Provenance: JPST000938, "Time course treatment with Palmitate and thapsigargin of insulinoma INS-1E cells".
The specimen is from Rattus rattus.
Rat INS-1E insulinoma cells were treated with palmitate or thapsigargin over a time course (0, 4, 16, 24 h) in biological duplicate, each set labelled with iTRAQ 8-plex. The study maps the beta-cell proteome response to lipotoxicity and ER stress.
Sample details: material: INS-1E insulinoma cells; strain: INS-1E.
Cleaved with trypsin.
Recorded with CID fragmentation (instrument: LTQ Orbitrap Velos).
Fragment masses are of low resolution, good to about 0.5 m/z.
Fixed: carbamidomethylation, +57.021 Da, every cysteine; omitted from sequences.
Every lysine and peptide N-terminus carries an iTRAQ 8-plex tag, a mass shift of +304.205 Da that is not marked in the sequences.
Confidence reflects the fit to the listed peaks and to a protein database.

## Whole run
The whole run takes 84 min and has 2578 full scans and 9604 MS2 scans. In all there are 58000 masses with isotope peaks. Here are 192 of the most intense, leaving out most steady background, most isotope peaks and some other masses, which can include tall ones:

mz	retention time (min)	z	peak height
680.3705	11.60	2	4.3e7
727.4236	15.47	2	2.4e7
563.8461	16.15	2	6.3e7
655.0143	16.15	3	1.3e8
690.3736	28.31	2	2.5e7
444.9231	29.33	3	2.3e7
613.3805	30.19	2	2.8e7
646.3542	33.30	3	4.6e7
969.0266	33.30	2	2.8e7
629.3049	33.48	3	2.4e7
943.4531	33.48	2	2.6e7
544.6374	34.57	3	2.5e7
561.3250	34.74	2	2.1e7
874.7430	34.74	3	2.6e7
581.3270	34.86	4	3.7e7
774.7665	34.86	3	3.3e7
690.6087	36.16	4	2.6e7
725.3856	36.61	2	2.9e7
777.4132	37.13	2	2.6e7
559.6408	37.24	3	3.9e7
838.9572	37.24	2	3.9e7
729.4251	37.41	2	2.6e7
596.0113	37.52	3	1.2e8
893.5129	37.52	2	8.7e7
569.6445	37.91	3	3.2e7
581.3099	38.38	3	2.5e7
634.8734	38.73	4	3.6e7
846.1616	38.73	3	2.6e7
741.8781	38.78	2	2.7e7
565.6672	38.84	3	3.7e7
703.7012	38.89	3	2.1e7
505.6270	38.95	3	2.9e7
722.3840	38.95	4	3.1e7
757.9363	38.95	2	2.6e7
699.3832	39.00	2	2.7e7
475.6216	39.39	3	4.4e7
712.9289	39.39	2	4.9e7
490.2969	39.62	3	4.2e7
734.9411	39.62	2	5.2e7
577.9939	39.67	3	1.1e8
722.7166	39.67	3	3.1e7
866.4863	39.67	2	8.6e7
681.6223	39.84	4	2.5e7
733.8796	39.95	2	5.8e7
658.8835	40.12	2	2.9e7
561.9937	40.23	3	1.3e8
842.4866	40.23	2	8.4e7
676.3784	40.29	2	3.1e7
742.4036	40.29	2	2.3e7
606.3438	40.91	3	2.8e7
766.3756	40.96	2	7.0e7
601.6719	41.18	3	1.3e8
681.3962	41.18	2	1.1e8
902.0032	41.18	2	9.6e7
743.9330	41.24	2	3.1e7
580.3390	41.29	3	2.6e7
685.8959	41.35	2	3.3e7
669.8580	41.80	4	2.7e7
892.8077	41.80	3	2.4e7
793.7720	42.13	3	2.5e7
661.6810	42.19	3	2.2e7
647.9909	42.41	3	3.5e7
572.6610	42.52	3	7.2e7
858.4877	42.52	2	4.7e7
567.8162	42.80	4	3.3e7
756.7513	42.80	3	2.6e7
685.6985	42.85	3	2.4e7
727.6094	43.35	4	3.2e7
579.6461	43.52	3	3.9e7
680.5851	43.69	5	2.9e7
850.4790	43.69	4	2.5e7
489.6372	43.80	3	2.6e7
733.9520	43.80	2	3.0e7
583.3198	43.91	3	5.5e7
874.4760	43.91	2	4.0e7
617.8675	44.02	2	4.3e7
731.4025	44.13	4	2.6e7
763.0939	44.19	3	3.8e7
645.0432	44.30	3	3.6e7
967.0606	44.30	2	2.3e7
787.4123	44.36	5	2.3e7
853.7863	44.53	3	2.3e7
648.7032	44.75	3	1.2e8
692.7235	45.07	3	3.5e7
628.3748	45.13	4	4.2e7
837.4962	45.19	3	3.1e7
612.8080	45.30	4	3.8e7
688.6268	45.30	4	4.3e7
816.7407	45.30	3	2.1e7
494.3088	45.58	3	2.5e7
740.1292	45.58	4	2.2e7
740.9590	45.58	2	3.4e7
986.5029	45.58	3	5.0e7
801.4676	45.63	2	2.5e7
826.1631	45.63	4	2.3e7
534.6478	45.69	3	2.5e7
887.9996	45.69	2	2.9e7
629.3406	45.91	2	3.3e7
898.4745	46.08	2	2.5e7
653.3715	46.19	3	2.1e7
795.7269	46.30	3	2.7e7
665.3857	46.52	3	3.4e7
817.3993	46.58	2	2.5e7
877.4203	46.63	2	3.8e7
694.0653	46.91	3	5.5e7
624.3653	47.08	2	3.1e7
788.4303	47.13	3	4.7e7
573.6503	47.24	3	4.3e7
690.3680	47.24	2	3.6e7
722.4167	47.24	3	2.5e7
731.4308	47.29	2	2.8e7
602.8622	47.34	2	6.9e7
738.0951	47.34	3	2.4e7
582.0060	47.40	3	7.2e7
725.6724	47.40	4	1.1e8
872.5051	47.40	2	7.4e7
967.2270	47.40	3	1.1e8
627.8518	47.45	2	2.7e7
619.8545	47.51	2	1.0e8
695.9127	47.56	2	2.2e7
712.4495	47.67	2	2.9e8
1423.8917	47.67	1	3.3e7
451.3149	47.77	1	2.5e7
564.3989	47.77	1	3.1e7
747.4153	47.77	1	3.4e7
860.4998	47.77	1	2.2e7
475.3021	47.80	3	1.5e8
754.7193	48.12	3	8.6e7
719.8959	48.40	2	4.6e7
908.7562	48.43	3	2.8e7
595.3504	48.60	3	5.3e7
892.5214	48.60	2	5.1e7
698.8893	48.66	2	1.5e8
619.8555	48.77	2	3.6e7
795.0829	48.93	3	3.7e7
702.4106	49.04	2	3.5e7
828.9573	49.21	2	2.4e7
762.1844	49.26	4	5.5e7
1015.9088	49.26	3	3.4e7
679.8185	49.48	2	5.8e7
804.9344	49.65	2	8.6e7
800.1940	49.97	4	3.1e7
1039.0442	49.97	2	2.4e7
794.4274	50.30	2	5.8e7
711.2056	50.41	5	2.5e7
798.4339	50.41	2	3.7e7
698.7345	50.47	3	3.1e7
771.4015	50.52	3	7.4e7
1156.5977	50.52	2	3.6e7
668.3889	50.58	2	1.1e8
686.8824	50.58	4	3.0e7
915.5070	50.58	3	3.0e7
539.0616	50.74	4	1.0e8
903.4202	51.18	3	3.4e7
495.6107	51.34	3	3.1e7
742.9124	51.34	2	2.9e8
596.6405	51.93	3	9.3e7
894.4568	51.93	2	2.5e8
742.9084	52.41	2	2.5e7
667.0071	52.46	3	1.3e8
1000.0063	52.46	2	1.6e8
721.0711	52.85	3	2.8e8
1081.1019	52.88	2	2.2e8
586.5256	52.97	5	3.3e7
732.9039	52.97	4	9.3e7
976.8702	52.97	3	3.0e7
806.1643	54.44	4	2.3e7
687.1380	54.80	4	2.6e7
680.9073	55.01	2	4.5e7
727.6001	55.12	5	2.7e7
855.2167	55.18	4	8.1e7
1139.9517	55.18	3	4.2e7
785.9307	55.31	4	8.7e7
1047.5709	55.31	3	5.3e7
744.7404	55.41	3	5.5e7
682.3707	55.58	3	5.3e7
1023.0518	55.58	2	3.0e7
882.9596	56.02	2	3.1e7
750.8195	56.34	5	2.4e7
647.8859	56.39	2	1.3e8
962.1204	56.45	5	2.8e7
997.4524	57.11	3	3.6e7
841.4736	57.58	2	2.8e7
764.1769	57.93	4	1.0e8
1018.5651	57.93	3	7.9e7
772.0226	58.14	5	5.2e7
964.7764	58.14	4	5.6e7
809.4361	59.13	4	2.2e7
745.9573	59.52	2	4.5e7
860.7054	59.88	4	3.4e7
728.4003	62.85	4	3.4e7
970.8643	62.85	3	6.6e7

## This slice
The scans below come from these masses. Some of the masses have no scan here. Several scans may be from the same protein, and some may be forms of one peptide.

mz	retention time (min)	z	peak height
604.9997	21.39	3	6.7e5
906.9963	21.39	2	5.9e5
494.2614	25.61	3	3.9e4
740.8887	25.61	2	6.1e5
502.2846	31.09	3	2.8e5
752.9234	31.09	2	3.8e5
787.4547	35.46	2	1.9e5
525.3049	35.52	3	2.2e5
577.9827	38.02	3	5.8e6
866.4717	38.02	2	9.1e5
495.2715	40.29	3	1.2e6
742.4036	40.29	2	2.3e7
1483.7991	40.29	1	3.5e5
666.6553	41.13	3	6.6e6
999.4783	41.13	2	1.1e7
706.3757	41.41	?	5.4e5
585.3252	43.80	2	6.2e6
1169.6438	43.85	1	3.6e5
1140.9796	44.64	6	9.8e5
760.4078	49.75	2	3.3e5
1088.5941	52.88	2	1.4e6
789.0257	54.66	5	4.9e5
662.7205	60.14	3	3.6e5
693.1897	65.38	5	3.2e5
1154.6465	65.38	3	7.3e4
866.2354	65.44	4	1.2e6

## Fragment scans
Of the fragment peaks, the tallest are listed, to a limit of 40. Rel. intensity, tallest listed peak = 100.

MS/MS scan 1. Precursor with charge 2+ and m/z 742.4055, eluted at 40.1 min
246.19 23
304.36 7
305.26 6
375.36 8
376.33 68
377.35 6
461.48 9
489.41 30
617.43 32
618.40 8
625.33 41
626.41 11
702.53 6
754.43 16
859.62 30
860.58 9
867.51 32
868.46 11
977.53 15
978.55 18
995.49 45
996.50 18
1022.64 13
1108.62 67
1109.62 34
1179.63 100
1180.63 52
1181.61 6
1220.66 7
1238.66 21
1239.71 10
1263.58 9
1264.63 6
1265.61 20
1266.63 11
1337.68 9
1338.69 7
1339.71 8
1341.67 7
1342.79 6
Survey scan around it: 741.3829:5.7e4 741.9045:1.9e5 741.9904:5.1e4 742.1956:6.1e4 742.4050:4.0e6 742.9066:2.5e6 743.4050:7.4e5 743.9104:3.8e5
Ranked matches:
1. AIQLEYSEAR: 0.99
Peak annotations: y2+ = 246.19; y5-H2O++ = 304.36; y3+ = 375.36; b1+ = 376.33; b1+ isotope = 377.35; a2+ = 461.48; b2+ = 489.41; b3+ = 617.43; b3+ isotope = 618.40; y5+ = 625.33; y5+ isotope = 626.41; a4+ = 702.53; y6+ = 754.43; b5+ = 859.62; b5+ isotope = 860.58; y7+ = 867.51; y7+ isotope = 868.46; y8-H2O+ = 977.53; y8-NH3+ = 978.55; y8+ = 995.49; y8+ isotope = 996.50; b6+ = 1022.64; y9+ = 1108.62; b8-H2O+ = 1220.66; b8+ = 1238.66; b8+ isotope = 1239.71

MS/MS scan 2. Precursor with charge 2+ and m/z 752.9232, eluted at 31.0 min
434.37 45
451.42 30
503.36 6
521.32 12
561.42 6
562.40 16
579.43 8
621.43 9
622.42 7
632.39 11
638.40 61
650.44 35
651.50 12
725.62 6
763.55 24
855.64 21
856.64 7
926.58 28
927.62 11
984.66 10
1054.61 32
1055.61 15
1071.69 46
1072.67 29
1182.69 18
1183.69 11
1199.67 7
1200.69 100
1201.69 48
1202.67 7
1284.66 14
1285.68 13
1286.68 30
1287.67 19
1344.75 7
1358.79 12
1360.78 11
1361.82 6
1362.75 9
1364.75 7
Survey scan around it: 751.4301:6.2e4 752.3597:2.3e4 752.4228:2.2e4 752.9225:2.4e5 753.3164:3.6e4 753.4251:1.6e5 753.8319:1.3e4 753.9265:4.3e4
Ranked matches:
1. ESELYQK: 0.99
Peak annotations: b1+ = 434.37; y1+ = 451.42; b2-H2O+ = 503.36; b2+ = 521.32; y2-H2O+ = 561.42; y2-NH3+ = 562.40; y2+ = 579.43; b3-H2O+ = 632.39; b3+ = 650.44; b3+ isotope = 651.50; y3-NH3+ = 725.62; b4+ = 763.55; y4+ = 855.64; y4+ isotope = 856.64; b5+ = 926.58; b5+ isotope = 927.62; y5+ = 984.66; b6+ = 1054.61; b6+ isotope = 1055.61; y6+ = 1071.69; y6+ isotope = 1072.67

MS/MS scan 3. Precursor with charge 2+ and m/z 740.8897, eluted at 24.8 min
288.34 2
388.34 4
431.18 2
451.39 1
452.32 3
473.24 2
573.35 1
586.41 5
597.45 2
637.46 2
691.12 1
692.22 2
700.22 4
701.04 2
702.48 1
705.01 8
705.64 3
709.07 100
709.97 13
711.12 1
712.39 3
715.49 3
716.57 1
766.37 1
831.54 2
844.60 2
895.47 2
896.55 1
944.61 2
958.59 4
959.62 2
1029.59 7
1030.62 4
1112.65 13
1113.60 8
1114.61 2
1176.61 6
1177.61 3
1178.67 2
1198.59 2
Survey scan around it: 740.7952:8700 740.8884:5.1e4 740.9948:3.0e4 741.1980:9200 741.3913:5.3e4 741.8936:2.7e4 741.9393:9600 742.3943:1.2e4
Ranked matches:
1. M[Oxidation]ANEEIAQVR: 0.90
Peak annotations: b1+ = 452.32; y4+ = 473.24; y5+ = 586.41; y6+ = 715.49; y6+ isotope = 716.57; y7+ = 844.60; b5+ = 895.47; b5+ isotope = 896.55; y8+ = 958.59; y8+ isotope = 959.62; y9+ = 1029.59; y9+ isotope = 1030.62

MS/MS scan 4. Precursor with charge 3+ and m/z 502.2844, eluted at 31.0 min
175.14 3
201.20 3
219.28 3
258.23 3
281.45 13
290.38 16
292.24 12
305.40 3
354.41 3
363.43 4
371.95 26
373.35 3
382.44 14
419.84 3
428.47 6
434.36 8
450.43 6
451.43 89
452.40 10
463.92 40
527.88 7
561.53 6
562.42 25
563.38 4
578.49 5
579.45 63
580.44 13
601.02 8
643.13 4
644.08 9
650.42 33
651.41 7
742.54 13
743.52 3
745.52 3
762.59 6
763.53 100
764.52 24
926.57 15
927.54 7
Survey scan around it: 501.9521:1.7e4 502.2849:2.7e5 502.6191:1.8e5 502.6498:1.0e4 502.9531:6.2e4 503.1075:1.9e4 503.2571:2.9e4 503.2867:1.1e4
Same neutral mass as scan 2, at another charge and at about the same time. Shared peaks include that scan's b1+, b3+, b4+, b5+, y1+ and y2+.
Ranked matches:
1. ESELYQK: 0.99
Peak annotations: y2++ = 290.38; y3++ = 371.95; b4-H2O++ = 373.35; b4++ = 382.44; y4++ = 428.47; b1+ = 434.36; y1+ = 451.43; y1+ isotope = 452.40; b5++ = 463.92; y2-H2O+ = 561.53; y2-NH3+ = 562.42; y2-NH3+ isotope = 563.38; y2+ = 579.45; y2+ isotope = 580.44; b3+ = 650.42; b3+ isotope = 651.41; y3+ = 742.54; y3+ isotope = 743.52; b4-H2O+ = 745.52; b4+ = 763.53; b4+ isotope = 764.52; b5+ = 926.57; b5+ isotope = 927.54

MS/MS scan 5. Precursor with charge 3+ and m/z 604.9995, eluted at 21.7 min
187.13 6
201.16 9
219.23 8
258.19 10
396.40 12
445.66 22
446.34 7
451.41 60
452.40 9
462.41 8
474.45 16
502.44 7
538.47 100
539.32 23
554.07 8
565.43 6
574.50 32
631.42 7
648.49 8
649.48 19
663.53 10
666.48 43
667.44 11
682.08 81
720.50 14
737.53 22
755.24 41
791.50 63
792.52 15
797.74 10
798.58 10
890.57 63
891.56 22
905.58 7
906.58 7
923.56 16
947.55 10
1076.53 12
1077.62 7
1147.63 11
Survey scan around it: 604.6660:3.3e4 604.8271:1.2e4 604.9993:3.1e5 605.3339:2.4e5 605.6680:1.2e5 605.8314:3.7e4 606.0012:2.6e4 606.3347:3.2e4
Ranked matches:
1. SAEAGAVGEAQSK: 0.99
Peak annotations: b6++ = 396.40; b7++ = 445.66; y1+ = 451.41; y1+ isotope = 452.40; y6++ = 462.41; b8++ = 474.45; y2+ = 538.47; y2+ isotope = 539.32; b10-H2O++ = 565.43; b10++ = 574.50; y3-H2O+ = 648.49; y3-NH3+ = 649.48; b4+ = 663.53; y3+ = 666.48; y3+ isotope = 667.44; b12++ = 682.08; b5+ = 720.50; y4+ = 737.53; b6+ = 791.50; b6+ isotope = 792.52; b7+ = 890.57; b7+ isotope = 891.56; y6-H2O+ = 905.58; y6+ = 923.56; b8+ = 947.55; b9+ = 1076.53; b9+ isotope = 1077.62; b10+ = 1147.63

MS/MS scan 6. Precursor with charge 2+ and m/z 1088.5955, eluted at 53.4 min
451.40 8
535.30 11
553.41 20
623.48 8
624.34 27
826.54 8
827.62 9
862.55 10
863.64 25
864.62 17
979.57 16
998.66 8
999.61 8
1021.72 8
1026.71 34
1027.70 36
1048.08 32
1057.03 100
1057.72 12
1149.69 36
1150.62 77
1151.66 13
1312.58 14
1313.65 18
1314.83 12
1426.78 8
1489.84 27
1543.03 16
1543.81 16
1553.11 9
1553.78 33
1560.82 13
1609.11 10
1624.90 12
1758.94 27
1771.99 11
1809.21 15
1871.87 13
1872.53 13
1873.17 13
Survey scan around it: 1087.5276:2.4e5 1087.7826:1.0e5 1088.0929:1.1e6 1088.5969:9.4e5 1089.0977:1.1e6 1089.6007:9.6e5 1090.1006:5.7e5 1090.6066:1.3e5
Ranked matches:
1. NLTSSGNKSVLM[Dioxidation]ER: 0.35
Peak annotations: y8+ = 1312.58; b12+ = 1873.17

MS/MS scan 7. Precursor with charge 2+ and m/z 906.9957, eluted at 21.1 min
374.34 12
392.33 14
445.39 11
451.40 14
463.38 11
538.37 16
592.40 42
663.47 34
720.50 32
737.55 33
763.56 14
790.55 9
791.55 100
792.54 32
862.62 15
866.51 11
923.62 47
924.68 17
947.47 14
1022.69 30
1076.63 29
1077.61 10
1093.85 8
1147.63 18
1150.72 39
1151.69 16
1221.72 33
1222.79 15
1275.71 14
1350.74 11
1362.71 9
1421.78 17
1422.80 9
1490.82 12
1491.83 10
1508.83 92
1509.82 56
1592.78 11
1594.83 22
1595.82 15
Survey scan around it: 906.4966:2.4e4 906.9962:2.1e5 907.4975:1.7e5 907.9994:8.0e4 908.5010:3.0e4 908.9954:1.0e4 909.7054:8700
The same neutral mass as scan 5, in a different charge state. The peaks in common include scan 5's b6+, b8+, b9+, b10+, y1+, y2+, y4+ and y6+.
Ranked matches:
1. SAEAGAVGEAQSK: 0.99
Peak annotations: b1+ = 392.33; b2-H2O+ = 445.39; y1+ = 451.40; b2+ = 463.38; y2+ = 538.37; b3+ = 592.40; b4+ = 663.47; b5+ = 720.50; y4+ = 737.55; b6+ = 791.55; b6+ isotope = 792.54; a7+ = 862.62; y5+ = 866.51; y6+ = 923.62; y6+ isotope = 924.68; b8+ = 947.47; y7+ = 1022.69; b9+ = 1076.63; b9+ isotope = 1077.61; y8+ = 1093.85; b10+ = 1147.63; y9+ = 1150.72; y9+ isotope = 1151.69; y10+ = 1221.72; y10+ isotope = 1222.79; b11+ = 1275.71; y11+ = 1350.74; b12+ = 1362.71; y12+ = 1421.78; y12+ isotope = 1422.80

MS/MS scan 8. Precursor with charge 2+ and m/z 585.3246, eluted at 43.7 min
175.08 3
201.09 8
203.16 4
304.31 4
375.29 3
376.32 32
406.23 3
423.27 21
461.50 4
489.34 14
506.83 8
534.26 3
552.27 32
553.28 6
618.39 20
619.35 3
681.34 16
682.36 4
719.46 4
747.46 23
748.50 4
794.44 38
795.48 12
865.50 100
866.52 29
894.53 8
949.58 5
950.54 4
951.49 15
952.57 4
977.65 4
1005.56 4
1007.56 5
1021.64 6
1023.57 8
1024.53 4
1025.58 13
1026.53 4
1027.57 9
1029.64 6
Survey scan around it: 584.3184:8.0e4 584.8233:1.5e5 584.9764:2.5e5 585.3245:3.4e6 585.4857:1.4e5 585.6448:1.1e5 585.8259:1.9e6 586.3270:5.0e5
Ranked matches:
1. ALEEFTR: 0.99
Peak annotations: y1+ = 175.08; b1+ = 376.32; y3-NH3+ = 406.23; y3+ = 423.27; a2+ = 461.50; b2+ = 489.34; y4-H2O+ = 534.26; y4+ = 552.27; y4+ isotope = 553.28; b3+ = 618.39; b3+ isotope = 619.35; y5+ = 681.34; y5+ isotope = 682.36; a4+ = 719.46; b4+ = 747.46; b4+ isotope = 748.50; y6+ = 794.44; y6+ isotope = 795.48; b5+ = 894.53; b6-H2O+ = 977.65

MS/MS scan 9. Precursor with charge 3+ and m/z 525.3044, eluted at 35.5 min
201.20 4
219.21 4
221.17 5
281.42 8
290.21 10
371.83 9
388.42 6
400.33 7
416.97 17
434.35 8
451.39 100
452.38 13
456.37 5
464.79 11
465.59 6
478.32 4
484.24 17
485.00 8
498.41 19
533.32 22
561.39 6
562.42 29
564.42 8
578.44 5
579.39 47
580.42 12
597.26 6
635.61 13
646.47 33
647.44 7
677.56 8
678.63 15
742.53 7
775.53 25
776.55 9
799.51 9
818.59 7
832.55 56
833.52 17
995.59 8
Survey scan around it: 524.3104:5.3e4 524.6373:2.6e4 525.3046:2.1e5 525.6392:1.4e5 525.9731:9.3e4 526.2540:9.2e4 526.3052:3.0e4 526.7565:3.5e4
Ranked matches:
1. EVIEGYQK: 0.99
Peak annotations: y2++ = 290.21; y3++ = 371.83; b4++ = 388.42; y4++ = 400.33; b5++ = 416.97; b1+ = 434.35; y1+ = 451.39; y1+ isotope = 452.38; y5++ = 464.79; b6++ = 498.41; b2+ = 533.32; y2-H2O+ = 561.39; y2+ = 579.39; y2+ isotope = 580.42; b3+ = 646.47; b3+ isotope = 647.44; y3+ = 742.53; b4+ = 775.53; b4+ isotope = 776.55; y4+ = 799.51; b5+ = 832.55; b5+ isotope = 833.52; b6+ = 995.59

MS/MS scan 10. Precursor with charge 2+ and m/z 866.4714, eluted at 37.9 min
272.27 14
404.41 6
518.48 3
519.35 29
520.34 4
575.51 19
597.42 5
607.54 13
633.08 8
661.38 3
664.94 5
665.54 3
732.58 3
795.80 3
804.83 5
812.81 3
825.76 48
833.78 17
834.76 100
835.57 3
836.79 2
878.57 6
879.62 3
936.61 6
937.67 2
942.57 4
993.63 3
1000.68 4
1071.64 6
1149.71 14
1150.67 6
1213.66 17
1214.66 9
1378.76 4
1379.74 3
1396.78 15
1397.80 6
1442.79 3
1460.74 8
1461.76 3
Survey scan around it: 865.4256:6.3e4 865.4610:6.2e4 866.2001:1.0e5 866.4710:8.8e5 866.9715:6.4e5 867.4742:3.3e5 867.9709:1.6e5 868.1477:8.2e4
Ranked matches:
1. VN[Deamidated]GRPLEM[Oxidation]IEPR: 0.99
Peak annotations: y2+ = 272.27; b1+ = 404.41; b2+ = 519.35; b2+ isotope = 520.34; y10++ = 607.54; y5+ = 661.38; y11++ = 664.94; b4+ = 732.58; b6+ = 942.57; y8+ = 1000.68; b7+ = 1071.64; y10+ = 1213.66; y10+ isotope = 1214.66; b10-H2O+ = 1442.79; b10+ = 1460.74; b10+ isotope = 1461.76

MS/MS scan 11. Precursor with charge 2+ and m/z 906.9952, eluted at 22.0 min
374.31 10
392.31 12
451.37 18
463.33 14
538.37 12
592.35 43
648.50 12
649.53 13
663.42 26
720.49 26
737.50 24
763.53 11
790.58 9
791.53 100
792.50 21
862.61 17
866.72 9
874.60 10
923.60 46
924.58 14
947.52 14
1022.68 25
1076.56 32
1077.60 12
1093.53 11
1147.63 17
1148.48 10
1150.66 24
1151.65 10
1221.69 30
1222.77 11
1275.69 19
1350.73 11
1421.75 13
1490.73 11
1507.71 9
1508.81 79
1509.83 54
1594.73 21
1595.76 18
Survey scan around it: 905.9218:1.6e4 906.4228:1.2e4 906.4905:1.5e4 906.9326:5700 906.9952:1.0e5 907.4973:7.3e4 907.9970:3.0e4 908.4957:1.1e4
The same neutral mass as scan 5, in a different charge state and at about the same time. Shared peaks include scan 5's b6+, b8+, b9+, b10+, y1+, y2+, y4+ and y6+.
Ranked matches:
1. SAEAGAVGEAQSK: 0.99
Peak annotations: b1+ = 392.31; y1+ = 451.37; b2+ = 463.33; y2+ = 538.37; b3+ = 592.35; y3-H2O+ = 648.50; b4+ = 663.42; b5+ or y4-NH3+ = 720.49; y4+ = 737.50; b6+ = 791.53; b6+ isotope = 792.50; y5+ = 866.72; y6+ = 923.60; y6+ isotope = 924.58; b8+ = 947.52; y7+ = 1022.68; b9+ = 1076.56; b9+ isotope = 1077.60; y8+ = 1093.53; b10+ = 1147.63; b10+ isotope = 1148.48; y9+ = 1150.66; y9+ isotope = 1151.65; y10+ = 1221.69; y10+ isotope = 1222.77; b11+ = 1275.69; y11+ = 1350.73; y12+ = 1421.75

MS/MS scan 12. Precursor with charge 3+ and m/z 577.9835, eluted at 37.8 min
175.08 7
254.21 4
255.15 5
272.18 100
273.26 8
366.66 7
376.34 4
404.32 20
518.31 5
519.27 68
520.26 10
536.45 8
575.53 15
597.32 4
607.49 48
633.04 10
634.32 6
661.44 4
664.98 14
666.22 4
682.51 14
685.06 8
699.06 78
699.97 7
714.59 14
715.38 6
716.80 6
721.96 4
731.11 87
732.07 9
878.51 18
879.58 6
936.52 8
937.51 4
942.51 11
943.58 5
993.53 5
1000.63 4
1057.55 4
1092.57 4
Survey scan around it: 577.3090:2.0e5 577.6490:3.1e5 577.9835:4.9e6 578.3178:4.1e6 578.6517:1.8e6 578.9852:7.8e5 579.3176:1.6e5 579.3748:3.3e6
The same neutral mass as scan 10, in a different charge state and at about the same time. The peaks in common include scan 10's b1+, b2+, b6+, y2+, y5+, y10++ and y11++.
Ranked matches:
1. VN[Deamidated]GRPLEM[Oxidation]IEPR: 0.99
Peak annotations: y1+ = 175.08; y2-H2O+ = 254.21; y2-NH3+ = 255.15; y2+ = 272.18; b4++ = 366.66; a1+ = 376.34; b1+ = 404.32; b2+ = 519.27; b2+ isotope = 520.26; b7++ = 536.45; y10++ = 607.49; y5+ = 661.44; y11++ = 664.98; b10-H2O++ = 721.96; b10++ = 731.11; b6+ = 942.51; b6+ isotope = 943.58

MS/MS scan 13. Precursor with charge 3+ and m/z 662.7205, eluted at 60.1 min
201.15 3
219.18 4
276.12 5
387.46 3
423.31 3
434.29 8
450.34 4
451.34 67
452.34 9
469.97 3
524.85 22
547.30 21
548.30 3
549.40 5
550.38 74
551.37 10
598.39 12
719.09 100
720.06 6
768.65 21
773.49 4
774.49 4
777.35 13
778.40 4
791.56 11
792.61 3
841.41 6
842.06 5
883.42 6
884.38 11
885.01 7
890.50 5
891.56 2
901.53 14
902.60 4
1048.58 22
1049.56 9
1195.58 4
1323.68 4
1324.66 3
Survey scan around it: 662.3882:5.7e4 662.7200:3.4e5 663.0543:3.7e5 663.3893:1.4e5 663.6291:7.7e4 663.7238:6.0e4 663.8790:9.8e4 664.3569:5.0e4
Ranked matches:
1. ELPEQFFQLVK: 0.99
Peak annotations: b1+ = 434.29; y1+ = 451.34; y1+ isotope = 452.34; y5++ = 469.97; b6++ = 524.85; b2+ = 547.30; b2+ isotope = 548.30; y2+ = 550.38; y2+ isotope = 551.37; b7++ = 598.39; b9++ = 719.09; b10++ or y10-NH3++ = 768.65; y10++ = 777.35; y4+ = 791.56; y4+ isotope = 792.61; b5-H2O+ = 883.42; b5+ = 901.53; b5+ isotope = 902.60; b6+ = 1048.58; b6+ isotope = 1049.56; b7+ = 1195.58; b8+ = 1323.68; b8+ isotope = 1324.66

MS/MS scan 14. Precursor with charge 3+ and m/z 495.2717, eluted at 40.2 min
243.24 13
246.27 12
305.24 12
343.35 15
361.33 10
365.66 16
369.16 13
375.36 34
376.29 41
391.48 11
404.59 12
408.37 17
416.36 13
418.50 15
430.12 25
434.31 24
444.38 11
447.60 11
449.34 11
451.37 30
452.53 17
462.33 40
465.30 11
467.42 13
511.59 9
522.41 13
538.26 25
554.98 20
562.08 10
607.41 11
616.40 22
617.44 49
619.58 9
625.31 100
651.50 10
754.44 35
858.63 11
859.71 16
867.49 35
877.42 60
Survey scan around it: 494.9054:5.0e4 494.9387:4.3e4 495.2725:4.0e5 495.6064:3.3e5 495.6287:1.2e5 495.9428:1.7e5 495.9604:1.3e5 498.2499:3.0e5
Same neutral mass as scan 1, at another charge and at about the same time. Shared peaks include that scan's b1+, b3+, b5+, y2+, y3+, y5+, y6+ and y7+.
Ranked matches:
1. AIQLEYSEAR: 0.99
Peak annotations: y2+ = 246.27; y3+ = 375.36; b1+ = 376.29; y7++ = 434.31; y4+ = 462.33; y9++ = 554.98; b3+ = 617.44; y5+ = 625.31; y6+ = 754.44; b5+ = 859.71; y7+ = 867.49

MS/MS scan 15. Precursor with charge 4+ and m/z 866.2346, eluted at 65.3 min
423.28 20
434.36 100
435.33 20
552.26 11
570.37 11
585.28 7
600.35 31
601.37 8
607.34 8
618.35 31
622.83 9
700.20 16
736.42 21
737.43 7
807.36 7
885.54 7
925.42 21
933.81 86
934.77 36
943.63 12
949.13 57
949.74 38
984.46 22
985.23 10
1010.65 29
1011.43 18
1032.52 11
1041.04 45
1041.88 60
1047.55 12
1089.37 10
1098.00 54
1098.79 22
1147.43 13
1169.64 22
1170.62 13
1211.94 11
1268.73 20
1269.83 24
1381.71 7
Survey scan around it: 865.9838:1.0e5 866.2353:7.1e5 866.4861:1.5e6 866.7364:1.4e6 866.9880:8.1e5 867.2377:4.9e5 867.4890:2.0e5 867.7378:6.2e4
Ranked matches:
1. EPSPPIDEVINTPGVVDRFVEFLKR: 0.99
Peak annotations: b1+ or y4++ = 434.36; b8++ = 585.28; b3-H2O+ = 600.35; b3-H2O+ isotope = 601.37; y2+ = 607.34; b3+ = 618.35; y13+++ = 622.83; y8++ = 700.20; y10++ = 807.36; y13++ = 933.81; y22+++ = 949.13; y14++ = 984.46; y24+++ = 1010.65; y15++ = 1041.04; y16++ = 1098.00; y17++ = 1147.43; b8+ = 1169.64; b8+ isotope = 1170.62; y18++ = 1211.94; b9+ = 1268.73; b10+ = 1381.71

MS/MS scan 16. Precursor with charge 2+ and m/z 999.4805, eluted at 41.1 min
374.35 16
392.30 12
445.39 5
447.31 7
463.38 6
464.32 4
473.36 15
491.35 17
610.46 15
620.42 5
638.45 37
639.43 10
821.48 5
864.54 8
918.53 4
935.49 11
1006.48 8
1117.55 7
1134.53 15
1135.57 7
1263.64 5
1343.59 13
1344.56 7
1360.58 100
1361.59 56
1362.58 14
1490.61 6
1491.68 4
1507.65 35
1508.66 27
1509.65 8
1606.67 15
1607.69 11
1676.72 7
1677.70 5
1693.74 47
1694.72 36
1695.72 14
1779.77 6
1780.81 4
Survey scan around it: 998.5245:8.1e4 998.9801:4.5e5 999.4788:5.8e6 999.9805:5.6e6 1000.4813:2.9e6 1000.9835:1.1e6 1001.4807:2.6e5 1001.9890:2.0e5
Ranked matches:
1. SVFPEQANNNEW[Dioxidation]AR: 0.85
Peak annotations: b1+ = 392.30; y3-NH3+ = 447.31; a2+ = 463.38; b2-H2O+ = 473.36; b2+ = 491.35; a3+ = 610.46; b3-H2O+ = 620.42; b3+ = 638.45; b3+ isotope = 639.43; y6+ = 821.48; b5+ = 864.54; y7-NH3+ = 918.53; y7+ = 935.49; y8+ = 1006.48; y9-NH3+ = 1117.55; y9+ = 1134.53; y9+ isotope = 1135.57; y11-NH3+ = 1343.59; y11-NH3+ isotope = 1344.56; y11+ = 1360.58; y11+ isotope = 1361.59; y12-NH3+ = 1490.61; y12-NH3+ isotope = 1491.68; y12+ = 1507.65; y12+ isotope = 1508.66; y13+ = 1606.67; y13+ isotope = 1607.69

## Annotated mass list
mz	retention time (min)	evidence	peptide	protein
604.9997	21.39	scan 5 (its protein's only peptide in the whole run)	SAEAGAVGEAQSK	Dhx29 (rests on one peptide)
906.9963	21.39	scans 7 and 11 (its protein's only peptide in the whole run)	SAEAGAVGEAQSK	Dhx29 (rests on one peptide)
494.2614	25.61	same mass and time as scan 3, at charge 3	M[Oxidation]ANEEIAQVR	Tacc3
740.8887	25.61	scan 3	M[Oxidation]ANEEIAQVR	Tacc3
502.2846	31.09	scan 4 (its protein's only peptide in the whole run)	ESELYQK	Pold1 (rests on one peptide)
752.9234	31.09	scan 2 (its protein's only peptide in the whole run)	ESELYQK	Pold1 (rests on one peptide)
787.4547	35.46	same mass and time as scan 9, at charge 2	EVIEGYQK	Tacc3
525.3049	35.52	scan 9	EVIEGYQK	Tacc3
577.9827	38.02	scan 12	VN[Deamidated]GRPLEM[Oxidation]IEPR	Rps16
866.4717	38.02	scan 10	VN[Deamidated]GRPLEM[Oxidation]IEPR	Rps16
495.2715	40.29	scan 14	AIQLEYSEAR	Psmd3
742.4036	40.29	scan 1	AIQLEYSEAR	Psmd3
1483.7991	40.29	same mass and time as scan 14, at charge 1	AIQLEYSEAR	Psmd3
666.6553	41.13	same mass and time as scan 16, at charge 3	SVFPEQANNNEW[Dioxidation]AR	Psmd3
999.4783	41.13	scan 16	SVFPEQANNNEW[Dioxidation]AR	Psmd3
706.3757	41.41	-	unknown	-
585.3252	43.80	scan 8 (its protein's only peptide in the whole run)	ALEEFTR	Dhrs7b (rests on one peptide)
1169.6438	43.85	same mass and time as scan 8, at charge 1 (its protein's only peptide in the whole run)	ALEEFTR	Dhrs7b (rests on one peptide)
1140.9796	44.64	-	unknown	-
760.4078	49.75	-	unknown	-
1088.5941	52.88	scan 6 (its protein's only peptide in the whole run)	NLTSSGNKSVLM[Dioxidation]ER (only a guess)	Safb, if the peptide is right (rests on one peptide)
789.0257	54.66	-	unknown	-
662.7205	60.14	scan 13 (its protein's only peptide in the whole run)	ELPEQFFQLVK	Lrrc1 (rests on one peptide)
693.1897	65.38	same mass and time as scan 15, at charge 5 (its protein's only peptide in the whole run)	EPSPPIDEVINTPGVVDRFVEFLKR	Kpna6 (rests on one peptide)
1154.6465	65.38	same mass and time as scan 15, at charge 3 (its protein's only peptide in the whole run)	EPSPPIDEVINTPGVVDRFVEFLKR	Kpna6 (rests on one peptide)
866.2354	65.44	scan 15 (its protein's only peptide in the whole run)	EPSPPIDEVINTPGVVDRFVEFLKR	Kpna6 (rests on one peptide)

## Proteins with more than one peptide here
- Scans 1, 14 and 16: 2 peptides of 26S proteasome non-ATPase regulatory subunit 3 (Psmd3, A6HIT6, Rattus norvegicus). These scans cover residues 270-283 and 293-302 of its 530 residues.
- Scans 3 and 9: 2 peptides of Transforming, acidic coiled-coil containing protein 3 (Tacc3, A0A8I5Y652, Rattus norvegicus). These scans cover residues 593-600 and 636-645 of its 698 residues.